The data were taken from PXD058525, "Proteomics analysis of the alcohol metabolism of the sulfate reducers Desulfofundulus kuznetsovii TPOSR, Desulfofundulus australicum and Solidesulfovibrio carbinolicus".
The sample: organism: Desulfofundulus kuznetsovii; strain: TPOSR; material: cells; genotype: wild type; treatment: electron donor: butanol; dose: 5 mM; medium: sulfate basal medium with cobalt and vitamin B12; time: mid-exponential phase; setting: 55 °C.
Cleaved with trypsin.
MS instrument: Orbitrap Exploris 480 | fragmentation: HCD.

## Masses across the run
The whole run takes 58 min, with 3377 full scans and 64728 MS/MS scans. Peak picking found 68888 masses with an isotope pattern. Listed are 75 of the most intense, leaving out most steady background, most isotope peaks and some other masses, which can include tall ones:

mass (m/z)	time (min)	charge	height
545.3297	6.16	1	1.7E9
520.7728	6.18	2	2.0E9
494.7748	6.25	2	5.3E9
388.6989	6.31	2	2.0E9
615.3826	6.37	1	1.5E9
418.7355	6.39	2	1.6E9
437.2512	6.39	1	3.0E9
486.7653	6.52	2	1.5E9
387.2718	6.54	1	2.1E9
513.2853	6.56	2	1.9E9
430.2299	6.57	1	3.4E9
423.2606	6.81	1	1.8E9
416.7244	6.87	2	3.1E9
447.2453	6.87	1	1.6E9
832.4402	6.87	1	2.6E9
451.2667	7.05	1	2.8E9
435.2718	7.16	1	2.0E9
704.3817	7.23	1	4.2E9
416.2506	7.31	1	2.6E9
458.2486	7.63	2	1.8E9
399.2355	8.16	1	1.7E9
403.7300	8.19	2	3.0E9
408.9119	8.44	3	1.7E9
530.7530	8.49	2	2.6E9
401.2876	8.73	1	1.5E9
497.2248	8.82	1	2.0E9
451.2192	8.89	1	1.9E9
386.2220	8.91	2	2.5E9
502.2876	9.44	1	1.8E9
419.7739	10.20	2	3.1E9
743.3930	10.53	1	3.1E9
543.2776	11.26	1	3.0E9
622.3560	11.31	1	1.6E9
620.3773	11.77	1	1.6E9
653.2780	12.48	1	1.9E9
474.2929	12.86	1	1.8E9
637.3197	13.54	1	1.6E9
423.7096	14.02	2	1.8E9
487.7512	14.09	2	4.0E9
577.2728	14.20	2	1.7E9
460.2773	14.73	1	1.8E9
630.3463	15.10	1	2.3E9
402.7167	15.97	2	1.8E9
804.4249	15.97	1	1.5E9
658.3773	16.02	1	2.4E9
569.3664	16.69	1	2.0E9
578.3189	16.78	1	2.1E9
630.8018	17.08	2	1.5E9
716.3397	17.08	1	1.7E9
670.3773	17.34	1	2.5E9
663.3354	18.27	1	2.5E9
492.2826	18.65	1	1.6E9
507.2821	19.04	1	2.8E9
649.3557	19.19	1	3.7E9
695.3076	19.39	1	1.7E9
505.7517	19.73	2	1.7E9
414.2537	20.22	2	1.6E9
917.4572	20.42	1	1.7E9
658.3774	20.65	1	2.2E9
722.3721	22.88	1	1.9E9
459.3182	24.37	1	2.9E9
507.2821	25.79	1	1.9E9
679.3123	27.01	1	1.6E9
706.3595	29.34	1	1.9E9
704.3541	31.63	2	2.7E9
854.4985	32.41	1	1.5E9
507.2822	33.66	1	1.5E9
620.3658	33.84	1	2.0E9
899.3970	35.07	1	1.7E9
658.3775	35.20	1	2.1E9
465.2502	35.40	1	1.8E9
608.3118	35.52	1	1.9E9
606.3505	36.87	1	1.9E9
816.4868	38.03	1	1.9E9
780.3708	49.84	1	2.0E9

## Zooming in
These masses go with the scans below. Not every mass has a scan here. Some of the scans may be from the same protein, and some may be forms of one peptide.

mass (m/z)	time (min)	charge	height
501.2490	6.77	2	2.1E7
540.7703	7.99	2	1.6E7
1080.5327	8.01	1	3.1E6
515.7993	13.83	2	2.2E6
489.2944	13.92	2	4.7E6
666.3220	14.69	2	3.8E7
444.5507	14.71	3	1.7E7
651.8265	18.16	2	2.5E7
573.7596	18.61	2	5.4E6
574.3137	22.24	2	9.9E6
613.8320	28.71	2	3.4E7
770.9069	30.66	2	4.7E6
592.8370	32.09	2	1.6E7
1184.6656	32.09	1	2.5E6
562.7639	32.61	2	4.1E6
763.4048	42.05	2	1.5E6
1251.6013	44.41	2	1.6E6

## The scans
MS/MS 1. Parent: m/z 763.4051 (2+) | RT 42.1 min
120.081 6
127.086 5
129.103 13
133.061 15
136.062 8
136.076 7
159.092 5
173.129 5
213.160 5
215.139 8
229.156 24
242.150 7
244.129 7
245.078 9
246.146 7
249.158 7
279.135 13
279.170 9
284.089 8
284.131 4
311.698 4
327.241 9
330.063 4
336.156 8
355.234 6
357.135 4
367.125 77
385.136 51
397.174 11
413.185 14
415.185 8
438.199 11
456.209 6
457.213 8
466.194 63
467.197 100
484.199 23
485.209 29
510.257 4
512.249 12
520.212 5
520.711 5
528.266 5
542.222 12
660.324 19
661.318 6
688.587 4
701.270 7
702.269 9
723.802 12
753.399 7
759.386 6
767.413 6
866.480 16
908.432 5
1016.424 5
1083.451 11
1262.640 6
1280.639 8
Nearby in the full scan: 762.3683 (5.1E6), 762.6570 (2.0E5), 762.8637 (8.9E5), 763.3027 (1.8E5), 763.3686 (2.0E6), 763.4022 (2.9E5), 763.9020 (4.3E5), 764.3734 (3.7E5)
Top candidate: LAGLPWEVPSETIN - favoured, 80%
Fragment matches:
133.061: y1
159.092: imm. W
242.150: b3
246.146: y2
327.241: a4
355.234: b4
660.324: y6
759.386: y7
767.413: b7
866.480: b8
1262.640: b12-H2O

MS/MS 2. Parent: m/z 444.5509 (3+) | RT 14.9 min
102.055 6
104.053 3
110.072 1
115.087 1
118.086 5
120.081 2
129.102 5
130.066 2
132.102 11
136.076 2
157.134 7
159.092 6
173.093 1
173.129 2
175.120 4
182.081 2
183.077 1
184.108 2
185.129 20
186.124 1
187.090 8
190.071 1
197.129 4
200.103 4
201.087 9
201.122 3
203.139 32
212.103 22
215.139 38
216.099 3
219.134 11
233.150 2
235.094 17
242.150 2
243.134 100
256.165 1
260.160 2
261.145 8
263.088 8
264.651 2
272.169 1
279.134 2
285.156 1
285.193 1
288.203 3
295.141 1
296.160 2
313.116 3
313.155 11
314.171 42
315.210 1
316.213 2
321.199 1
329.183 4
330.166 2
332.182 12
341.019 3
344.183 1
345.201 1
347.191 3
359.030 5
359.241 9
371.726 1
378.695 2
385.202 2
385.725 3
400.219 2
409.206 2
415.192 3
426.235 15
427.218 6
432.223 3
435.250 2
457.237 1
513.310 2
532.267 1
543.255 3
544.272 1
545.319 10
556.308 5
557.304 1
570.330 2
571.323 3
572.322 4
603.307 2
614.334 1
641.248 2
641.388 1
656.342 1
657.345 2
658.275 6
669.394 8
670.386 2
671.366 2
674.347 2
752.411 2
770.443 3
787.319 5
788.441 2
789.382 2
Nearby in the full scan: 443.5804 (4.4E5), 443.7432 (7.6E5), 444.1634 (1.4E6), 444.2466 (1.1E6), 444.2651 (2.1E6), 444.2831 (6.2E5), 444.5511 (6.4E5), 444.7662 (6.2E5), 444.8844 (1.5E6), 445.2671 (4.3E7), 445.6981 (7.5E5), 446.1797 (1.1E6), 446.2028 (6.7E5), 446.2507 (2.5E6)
Top candidate: REEQDEWALR - probable, 85%
Fragment matches:
102.055: imm. E
159.092: imm. W
175.120: y1
264.651: y4-NH3++
288.203: y2
359.241: y3
415.192: b3
543.255: b4
545.319: y4
641.248: b5-NH3
656.342: y5-H2O
657.345: y5-NH3
658.275: b5
787.319: b6
789.382: y6

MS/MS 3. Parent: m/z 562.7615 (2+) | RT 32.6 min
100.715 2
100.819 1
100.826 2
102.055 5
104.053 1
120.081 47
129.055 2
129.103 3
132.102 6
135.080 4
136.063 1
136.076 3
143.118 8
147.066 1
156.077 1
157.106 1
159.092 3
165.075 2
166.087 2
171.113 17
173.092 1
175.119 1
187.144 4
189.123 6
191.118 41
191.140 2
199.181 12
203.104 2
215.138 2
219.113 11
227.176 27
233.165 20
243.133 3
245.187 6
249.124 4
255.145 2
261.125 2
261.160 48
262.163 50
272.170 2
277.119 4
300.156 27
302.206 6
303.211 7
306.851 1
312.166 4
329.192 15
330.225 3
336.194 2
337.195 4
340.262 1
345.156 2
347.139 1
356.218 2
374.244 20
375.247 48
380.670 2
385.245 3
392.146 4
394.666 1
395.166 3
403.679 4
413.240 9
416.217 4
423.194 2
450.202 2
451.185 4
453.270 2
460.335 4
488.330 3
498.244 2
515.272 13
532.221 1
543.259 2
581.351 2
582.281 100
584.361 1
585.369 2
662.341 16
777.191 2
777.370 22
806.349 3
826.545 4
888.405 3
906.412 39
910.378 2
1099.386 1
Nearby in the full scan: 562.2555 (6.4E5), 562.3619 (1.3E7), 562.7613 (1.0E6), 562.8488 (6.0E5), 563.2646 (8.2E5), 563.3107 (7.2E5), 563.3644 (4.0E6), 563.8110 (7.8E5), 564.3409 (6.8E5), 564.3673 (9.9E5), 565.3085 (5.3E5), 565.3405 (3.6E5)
Top candidate: AFEDFWGPR - secure, 99%
Fragment matches:
102.055: imm. E
120.081: imm. F
159.092: imm. W
175.119: y1
191.118: a2
219.113: b2
255.145: y2-NH3
272.170: y2
312.166: y3-NH3
329.192: y3
380.670: y6-NH3++
392.146: int FED
498.244: y4-NH3
515.272: y4
662.341: y5
777.370: y6
888.405: y7-H2O
906.412: y7

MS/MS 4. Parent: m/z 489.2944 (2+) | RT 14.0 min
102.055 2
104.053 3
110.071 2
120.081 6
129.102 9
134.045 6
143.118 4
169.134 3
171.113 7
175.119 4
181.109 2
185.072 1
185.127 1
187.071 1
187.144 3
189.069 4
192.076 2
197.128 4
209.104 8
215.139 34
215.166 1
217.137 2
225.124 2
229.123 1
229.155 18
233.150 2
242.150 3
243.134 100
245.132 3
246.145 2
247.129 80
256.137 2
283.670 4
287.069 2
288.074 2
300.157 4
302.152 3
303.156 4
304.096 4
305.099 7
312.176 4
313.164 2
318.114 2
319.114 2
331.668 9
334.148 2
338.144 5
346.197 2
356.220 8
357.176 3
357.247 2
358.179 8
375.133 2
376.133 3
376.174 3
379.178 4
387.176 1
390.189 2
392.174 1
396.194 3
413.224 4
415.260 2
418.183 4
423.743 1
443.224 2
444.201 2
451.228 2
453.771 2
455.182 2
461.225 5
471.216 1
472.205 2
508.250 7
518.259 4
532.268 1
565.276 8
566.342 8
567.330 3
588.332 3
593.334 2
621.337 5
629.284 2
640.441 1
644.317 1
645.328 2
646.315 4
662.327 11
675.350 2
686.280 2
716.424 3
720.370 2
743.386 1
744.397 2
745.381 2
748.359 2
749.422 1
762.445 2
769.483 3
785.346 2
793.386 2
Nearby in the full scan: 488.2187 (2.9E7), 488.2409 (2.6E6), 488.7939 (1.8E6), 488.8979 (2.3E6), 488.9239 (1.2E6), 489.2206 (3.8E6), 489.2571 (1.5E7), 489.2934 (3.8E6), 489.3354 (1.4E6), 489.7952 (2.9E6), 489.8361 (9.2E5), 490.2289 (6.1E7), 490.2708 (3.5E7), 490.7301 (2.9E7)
Top candidate: AHELGIKPL - probable, 90%
Fragment matches:
102.055: imm. E
110.071: imm. H
181.109: a2
209.104: b2
229.155: y2
338.144: b3
357.247: y3
423.743: b8++
451.228: b4
453.771: y8++
508.250: b5
621.337: b6
640.441: y6
749.422: b7
769.483: y7

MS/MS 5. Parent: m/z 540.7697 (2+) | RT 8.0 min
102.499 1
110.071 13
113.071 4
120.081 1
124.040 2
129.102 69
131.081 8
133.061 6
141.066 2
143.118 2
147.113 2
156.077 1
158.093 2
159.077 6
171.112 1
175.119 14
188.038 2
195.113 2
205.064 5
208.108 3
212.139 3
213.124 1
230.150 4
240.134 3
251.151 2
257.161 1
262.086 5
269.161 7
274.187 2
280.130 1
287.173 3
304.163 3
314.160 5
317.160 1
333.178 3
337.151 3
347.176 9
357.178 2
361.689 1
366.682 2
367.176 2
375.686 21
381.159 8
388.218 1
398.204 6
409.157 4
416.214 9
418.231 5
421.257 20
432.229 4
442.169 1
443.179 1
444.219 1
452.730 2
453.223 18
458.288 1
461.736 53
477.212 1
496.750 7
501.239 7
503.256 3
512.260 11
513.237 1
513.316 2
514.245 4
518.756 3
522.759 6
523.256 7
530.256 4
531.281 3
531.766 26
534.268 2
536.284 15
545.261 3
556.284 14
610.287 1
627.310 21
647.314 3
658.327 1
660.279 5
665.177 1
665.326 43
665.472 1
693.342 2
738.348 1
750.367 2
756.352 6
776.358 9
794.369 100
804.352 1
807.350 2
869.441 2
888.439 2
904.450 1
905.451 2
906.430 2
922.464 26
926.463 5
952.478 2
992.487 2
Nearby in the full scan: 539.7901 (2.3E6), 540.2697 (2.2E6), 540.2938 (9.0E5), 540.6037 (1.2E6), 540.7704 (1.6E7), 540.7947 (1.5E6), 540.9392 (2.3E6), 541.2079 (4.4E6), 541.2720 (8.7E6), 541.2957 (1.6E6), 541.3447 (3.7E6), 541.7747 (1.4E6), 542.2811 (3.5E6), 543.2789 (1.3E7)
Top candidate: GTKEEDFVR - secure, 99%
Fragment matches:
120.081: imm. F
131.081: a2
141.066: b2-H2O
158.093: y1-NH3
159.077: b2
175.119: y1
212.139: int TK-H2O
230.150: int TK
257.161: y2-NH3
269.161: b3-H2O
274.187: y2
287.173: b3
388.218: a4
398.204: b4-H2O
416.214: b4
421.257: y3
452.730: y7-H2O++
453.223: y7-NH3++
461.736: y7++
503.256: y8-H2O++
512.260: y8++
531.766: precursor-H2O++
536.284: y4
545.261: b5
647.314: y5-H2O
660.279: b6
665.326: y5
776.358: y6-H2O
794.369: y6
807.350: b7
904.450: y7-H2O
906.430: b8
922.464: y7

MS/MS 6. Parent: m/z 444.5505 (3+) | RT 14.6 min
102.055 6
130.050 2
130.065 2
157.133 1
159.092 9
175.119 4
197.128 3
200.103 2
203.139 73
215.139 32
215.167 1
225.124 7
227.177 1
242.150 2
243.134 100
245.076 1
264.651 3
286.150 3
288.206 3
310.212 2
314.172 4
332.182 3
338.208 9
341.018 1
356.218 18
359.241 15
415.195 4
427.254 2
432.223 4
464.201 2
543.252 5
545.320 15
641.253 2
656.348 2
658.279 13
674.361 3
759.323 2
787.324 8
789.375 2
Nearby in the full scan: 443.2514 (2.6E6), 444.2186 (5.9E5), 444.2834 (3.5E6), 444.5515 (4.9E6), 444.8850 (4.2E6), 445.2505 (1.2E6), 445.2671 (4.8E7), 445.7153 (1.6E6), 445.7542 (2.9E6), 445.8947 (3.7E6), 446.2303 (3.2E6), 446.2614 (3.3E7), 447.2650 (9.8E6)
Same precursor as scan 2 and at about the same time. The peaks in common include scan 2's b3, b4, b5, b6, y1, y2, y3 and y4.
Top candidate: REEQDEWALR - secure, 99%
Fragment matches:
102.055: imm. E
159.092: imm. W
175.119: y1
264.651: y4-NH3++
286.150: b2
288.206: y2
359.241: y3
415.195: b3
543.252: b4
545.320: y4
641.253: b5-NH3
656.348: y5-H2O
658.279: b5
674.361: y5
759.323: a6
787.324: b6

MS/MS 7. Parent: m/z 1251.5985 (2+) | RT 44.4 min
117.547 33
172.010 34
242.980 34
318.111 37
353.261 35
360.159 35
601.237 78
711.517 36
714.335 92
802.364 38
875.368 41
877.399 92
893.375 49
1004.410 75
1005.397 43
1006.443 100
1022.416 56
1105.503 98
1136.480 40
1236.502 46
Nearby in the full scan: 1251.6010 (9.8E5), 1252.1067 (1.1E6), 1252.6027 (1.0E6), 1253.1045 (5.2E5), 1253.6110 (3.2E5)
Top candidate: unassigned

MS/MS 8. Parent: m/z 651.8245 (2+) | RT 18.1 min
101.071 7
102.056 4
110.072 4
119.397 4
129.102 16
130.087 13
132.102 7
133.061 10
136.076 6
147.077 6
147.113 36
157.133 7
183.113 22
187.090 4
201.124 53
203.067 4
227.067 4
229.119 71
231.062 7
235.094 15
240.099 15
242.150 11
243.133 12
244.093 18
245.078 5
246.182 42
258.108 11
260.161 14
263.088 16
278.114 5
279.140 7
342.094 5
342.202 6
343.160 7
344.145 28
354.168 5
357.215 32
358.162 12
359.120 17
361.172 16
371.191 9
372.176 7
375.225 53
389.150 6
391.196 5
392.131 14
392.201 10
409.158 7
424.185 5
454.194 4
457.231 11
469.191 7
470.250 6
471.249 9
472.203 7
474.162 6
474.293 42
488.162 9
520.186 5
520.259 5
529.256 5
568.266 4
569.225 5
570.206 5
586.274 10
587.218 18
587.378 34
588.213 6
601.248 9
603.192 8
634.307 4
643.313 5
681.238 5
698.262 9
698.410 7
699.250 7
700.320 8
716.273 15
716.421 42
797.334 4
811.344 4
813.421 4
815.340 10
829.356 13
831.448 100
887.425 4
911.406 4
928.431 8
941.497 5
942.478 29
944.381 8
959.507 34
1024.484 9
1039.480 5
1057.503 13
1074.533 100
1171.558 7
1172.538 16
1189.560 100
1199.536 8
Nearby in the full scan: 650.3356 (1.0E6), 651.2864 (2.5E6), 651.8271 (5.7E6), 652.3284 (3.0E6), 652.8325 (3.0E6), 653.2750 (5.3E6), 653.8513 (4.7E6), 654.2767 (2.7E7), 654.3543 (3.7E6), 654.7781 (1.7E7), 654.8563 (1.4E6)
Top candidate: LDDQDELVEVK - secure, 99%
Fragment matches:
101.071: imm. Q
102.056: imm. E
129.102: y1-H2O
130.087: y1-NH3
147.113: y1
201.124: a2
203.067: int DD-CO
227.067: int DE-H2O
229.119: b2
231.062: int DD
243.133: int EL
244.093: int DQ
245.078: int DE
246.182: y2
342.202: int ELV
344.145: b3
357.215: y3-H2O
358.162: int DEL
359.120: int DDQ
375.225: y3
454.194: b4-H2O
457.231: int DELV
471.249: y8-H2O++
472.203: b4
474.293: y4
488.162: int DQDE
529.256: y9-NH3++
569.225: b5-H2O
570.206: b5-NH3
586.274: y10-H2O++
587.378: y5
643.313: precursor-NH3++
698.262: b6-H2O
698.410: y6-H2O
699.250: b6-NH3
716.273: b6
716.421: y6
811.344: b7-H2O
829.356: b7
831.448: y7
911.406: b8-NH3
928.431: b8
941.497: y8-H2O
942.478: y8-NH3
959.507: y8
1057.503: y9-NH3
1074.533: y9
1171.558: y10-H2O
1172.538: y10-NH3
1189.560: y10

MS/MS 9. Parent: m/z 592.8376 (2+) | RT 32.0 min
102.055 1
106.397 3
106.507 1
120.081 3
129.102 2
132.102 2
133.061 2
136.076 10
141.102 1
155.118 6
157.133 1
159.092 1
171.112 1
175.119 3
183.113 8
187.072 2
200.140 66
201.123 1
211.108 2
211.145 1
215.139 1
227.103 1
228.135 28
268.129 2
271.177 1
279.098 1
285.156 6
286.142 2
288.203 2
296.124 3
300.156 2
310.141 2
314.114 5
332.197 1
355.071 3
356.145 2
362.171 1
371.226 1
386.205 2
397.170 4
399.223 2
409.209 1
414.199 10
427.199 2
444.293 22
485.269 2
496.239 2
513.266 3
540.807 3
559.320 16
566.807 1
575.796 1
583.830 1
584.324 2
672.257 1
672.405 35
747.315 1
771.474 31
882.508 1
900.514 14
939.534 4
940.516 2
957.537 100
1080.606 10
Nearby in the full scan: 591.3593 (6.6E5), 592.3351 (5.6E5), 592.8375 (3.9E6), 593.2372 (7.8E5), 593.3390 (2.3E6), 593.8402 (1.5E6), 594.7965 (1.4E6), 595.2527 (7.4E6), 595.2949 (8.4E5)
Top candidate: NLGEVIDGVIR - secure, 99%
Fragment matches:
102.055: imm. E
171.112: int LG
175.119: y1
187.072: int GE
200.140: a2
211.108: b2-NH3
228.135: b2
268.129: b3-NH3
271.177: y2-NH3
285.156: b3
286.142: int GEV
288.203: y2
300.156: int LGE
386.205: a4
397.170: b4-NH3
399.223: int LGEV
414.199: b4
444.293: y4
485.269: a5
496.239: b5-NH3
513.266: b5
559.320: y5
583.830: precursor-H2O++
584.324: precursor-NH3++
672.405: y6
771.474: y7
882.508: y8-H2O
900.514: y8
939.534: y9-H2O
940.516: y9-NH3
957.537: y9

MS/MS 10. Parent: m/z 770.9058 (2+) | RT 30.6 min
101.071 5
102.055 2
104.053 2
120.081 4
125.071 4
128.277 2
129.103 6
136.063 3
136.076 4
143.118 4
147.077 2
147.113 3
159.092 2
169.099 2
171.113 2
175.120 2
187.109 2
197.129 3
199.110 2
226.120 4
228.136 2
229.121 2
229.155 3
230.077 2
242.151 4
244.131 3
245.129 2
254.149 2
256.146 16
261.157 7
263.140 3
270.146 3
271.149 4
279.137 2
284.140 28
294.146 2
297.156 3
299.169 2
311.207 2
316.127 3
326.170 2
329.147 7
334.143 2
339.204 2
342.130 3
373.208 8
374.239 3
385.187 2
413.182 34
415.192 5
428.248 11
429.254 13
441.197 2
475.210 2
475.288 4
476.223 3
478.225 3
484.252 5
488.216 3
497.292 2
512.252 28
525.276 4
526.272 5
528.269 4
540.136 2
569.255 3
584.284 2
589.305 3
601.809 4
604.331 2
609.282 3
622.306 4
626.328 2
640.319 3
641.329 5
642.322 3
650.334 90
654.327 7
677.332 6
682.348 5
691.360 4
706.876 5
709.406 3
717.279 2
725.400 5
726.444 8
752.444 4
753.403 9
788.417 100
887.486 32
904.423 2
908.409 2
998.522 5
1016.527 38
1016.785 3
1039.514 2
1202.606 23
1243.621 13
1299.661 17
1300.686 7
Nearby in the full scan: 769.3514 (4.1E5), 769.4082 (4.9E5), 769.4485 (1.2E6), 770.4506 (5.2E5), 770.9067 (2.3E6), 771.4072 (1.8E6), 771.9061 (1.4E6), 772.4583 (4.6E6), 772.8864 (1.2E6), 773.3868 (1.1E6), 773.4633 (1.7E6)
Top candidate: AGLPWEVPSETINK - secure, 99%
Fragment matches:
101.071: a2
102.055: imm. E
129.103: y1-H2O
143.118: int GL-CO
147.113: y1
159.092: imm. W
171.113: int GL
197.129: int VP
228.136: int IN
229.121: int EV
242.151: b3
244.131: y2-NH3
256.146: int PW-CO
261.157: y2
284.140: int PW
311.207: a4
316.127: int WE
326.170: int EVP
339.204: b4
374.239: y3
413.182: int PWE
475.288: y4
512.252: int PWEV
528.269: int PSETI
601.809: y10++
604.331: y5
626.328: a6
641.329: y11-H2O++
650.334: y11++
654.327: b6
691.360: y6
706.876: y12++
788.417: y7
887.486: y8
998.522: y9-H2O
1016.527: y9
1202.606: y10
1299.661: y11

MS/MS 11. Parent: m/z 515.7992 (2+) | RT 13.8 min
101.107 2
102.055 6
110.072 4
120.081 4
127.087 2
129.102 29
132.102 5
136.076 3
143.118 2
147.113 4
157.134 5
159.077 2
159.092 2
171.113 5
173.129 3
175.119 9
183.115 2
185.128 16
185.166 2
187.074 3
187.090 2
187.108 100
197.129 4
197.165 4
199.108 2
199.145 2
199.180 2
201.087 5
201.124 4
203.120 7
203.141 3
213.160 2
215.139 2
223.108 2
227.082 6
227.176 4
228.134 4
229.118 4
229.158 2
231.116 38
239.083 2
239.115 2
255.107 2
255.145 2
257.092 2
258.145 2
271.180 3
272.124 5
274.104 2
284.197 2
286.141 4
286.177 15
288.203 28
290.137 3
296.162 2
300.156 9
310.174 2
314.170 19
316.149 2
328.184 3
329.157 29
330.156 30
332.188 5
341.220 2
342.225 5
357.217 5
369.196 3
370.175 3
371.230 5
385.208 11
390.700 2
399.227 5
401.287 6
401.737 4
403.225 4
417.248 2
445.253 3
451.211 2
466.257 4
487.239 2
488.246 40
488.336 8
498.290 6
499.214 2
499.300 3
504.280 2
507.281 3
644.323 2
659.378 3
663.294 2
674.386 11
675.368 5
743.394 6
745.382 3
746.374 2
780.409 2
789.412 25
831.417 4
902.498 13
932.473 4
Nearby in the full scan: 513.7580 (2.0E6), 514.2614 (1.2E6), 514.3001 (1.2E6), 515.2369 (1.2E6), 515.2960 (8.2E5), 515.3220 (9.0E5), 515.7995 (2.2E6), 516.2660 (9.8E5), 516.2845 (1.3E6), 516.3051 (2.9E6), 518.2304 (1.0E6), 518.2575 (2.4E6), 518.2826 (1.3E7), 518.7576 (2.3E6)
Top candidate: KIDGITDLR - secure, 99%
Fragment matches:
101.107: a1
175.119: y1
199.108: b4-NH3++
271.180: y2-NH3
288.203: y2
357.217: b3
504.280: y4
507.281: precursor-NH3++
674.386: y6
743.394: b7
789.412: y7
902.498: y8

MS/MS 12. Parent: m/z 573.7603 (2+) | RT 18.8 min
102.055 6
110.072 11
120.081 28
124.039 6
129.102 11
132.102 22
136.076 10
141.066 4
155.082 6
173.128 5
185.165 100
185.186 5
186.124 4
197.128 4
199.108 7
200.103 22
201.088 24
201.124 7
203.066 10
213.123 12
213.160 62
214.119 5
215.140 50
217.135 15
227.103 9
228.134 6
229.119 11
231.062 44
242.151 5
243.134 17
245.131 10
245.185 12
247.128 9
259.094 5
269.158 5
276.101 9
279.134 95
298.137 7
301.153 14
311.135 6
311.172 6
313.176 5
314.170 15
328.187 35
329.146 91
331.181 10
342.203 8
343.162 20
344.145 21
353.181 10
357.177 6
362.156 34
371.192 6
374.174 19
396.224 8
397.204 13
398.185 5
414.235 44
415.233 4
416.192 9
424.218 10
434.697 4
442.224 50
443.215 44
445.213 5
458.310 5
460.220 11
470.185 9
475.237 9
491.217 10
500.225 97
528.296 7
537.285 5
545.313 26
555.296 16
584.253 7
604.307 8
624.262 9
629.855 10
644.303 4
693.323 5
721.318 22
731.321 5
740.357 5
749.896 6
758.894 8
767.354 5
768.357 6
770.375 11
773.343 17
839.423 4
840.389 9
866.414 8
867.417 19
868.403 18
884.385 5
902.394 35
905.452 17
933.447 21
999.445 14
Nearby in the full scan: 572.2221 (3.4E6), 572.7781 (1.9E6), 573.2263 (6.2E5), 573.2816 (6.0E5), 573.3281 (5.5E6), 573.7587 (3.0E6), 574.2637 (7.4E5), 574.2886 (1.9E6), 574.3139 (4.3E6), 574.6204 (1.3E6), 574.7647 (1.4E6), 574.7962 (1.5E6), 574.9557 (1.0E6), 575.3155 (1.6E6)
Top candidate: FPEEEVHPY - secure, 99%
Fragment matches:
102.055: imm. E
110.072: imm. H
120.081: imm. F
136.076: imm. Y
217.135: a2
245.131: b2
279.134: y2
374.174: b3
398.185: y3-H2O
416.192: y3
434.697: b7++
491.217: y8-H2O++
500.225: y8++
644.303: y5
721.318: int PEEEVH
731.321: b6
773.343: y6
884.385: y7-H2O
902.394: y7
999.445: y8

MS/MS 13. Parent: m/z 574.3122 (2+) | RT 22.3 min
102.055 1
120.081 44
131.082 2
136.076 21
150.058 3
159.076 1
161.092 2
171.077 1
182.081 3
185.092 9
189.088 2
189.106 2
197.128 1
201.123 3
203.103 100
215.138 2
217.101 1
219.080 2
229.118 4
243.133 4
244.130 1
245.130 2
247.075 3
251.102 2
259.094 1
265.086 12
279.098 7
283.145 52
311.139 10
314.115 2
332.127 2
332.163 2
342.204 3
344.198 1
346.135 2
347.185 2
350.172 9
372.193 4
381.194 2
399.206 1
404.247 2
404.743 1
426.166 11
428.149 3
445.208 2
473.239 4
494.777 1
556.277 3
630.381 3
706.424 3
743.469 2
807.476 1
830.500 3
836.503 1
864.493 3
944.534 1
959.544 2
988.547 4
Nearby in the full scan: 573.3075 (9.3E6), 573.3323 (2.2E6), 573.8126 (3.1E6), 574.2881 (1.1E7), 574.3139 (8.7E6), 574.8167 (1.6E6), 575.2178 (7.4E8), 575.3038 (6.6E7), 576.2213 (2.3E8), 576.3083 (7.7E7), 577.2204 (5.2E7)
Top candidate: TSESILEQIK - probable, 90%
Fragment matches:
102.055: imm. E
161.092: a2
171.077: b2-H2O
189.088: b2
630.381: y5
743.469: y6
830.500: y7
959.544: y8

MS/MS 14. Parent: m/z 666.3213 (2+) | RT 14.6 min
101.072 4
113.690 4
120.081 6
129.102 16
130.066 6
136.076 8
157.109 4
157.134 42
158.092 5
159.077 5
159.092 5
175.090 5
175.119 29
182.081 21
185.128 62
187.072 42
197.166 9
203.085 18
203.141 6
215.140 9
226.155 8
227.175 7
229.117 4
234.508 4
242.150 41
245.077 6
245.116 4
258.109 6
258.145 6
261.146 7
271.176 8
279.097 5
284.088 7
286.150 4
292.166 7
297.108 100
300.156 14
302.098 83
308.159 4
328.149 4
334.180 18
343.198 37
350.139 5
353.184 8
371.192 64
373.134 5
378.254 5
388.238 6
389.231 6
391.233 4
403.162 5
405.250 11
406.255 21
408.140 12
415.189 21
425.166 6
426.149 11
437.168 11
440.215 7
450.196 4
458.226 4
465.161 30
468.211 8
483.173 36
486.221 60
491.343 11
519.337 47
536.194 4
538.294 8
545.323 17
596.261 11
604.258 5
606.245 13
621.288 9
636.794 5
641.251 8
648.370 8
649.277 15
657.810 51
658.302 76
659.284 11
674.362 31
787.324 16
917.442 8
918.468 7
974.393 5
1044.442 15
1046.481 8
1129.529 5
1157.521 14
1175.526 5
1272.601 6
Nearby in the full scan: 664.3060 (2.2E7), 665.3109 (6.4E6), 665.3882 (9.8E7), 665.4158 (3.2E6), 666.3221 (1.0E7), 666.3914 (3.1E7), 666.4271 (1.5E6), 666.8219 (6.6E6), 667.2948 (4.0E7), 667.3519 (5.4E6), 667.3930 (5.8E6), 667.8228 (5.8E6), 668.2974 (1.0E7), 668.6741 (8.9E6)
Same neutral mass as scan 6, in a different charge state and at about the same time. The peaks in common include scan 6's b2, b3, b6, y1, y4 and y5.
Top candidate: REEQDEWALR - secure, 99%
Fragment matches:
157.109: y1-H2O
158.092: y1-NH3
159.092: imm. W
175.119: y1
271.176: y2-NH3
286.150: b2
415.189: b3
545.323: y4
641.251: b5-NH3
657.810: precursor-NH3++
674.362: y5
787.324: b6
917.442: y7
1044.442: b8
1046.481: y8
1129.529: a9
1157.521: b9
1175.526: y9

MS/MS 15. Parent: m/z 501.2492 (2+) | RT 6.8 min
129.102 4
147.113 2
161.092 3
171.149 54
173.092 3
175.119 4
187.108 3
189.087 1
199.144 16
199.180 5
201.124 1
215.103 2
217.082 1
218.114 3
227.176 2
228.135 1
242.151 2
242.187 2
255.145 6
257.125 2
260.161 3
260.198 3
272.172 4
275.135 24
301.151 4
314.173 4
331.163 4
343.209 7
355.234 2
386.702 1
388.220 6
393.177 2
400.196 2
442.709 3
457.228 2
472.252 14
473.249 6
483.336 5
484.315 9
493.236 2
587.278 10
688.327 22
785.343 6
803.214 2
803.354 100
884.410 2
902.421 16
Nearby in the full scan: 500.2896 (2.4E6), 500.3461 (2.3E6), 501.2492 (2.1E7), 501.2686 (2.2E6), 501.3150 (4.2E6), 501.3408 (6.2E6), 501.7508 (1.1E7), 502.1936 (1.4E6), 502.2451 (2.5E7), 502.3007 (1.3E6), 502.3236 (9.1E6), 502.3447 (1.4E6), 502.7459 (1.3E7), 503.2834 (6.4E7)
Top candidate: VVDTDEAPR - secure, 99%
Fragment matches:
171.149: a2
175.119: y1
187.108: int VD-CO
189.087: int DT-CO
199.144: b2
215.103: int VD
217.082: int DT
255.145: y2-NH3
272.172: y2
314.173: b3
343.209: y3
393.177: y7-H2O++
442.709: y8-H2O++
472.252: y4
587.278: y5
688.327: y6
785.343: y7-H2O
803.354: y7
884.410: y8-H2O
902.421: y8

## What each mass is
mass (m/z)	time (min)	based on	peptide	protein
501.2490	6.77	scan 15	VVDTDEAPR	acetyl-CoA C-acetyltransferase (A0A1M6MGJ4)
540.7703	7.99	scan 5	GTKEEDFVR	gyrA
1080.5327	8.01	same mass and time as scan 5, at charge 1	GTKEEDFVR	gyrA
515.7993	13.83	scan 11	KIDGITDLR	gyrA
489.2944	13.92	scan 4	AHELGIKPL	acetyl-CoA C-acetyltransferase (A0A1M6MGJ4)
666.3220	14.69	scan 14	REEQDEWALR	acetyl-CoA C-acetyltransferase (A0A1M6MGJ4)
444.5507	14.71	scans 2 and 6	REEQDEWALR	acetyl-CoA C-acetyltransferase (A0A1M6MGJ4)
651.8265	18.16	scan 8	LDDQDELVEVK	gyrA
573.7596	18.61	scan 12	FPEEEVHPY	gyrA
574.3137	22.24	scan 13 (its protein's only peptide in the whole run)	TSESILEQIK	Transcriptional regulator, GntR family (A0A1M6B7C8) (rests on one peptide)
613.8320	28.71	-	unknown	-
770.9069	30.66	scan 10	AGLPWEVPSETINK	acetyl-CoA C-acetyltransferase (A0A1M6MGJ4)
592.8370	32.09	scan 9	NLGEVIDGVIR	gyrA
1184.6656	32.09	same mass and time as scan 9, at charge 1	NLGEVIDGVIR	gyrA
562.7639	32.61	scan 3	AFEDFWGPR	Extracellular solute-binding protein, family 5 Middle (A0A1M4SM75)
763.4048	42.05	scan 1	LAGLPWEVPSETIN (uncertain)	acetyl-CoA C-acetyltransferase (A0A1M6MGJ4), if the peptide is right
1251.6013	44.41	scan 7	unknown	-

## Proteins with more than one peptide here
- Scans 2, 4, 6, 10, 14 and 15: 4 peptides of acetyl-CoA C-acetyltransferase (SAMN02745219_03432, A0A1M6MGJ4, Desulfofundulus thermosubterraneus). These scans cover residues 73-86, 171-180, 212-220 and 264-272 of its 284 residues. Scan 1 may belong here too.
- Scans 5, 8, 9, 11 and 12: 5 peptides of DNA gyrase subunit A (gyrA, A0A1M6D0Y0, Desulfofundulus thermosubterraneus). These scans cover residues 187-197, 285-293, 537-545, 642-652 and 672-680 of its 809 residues.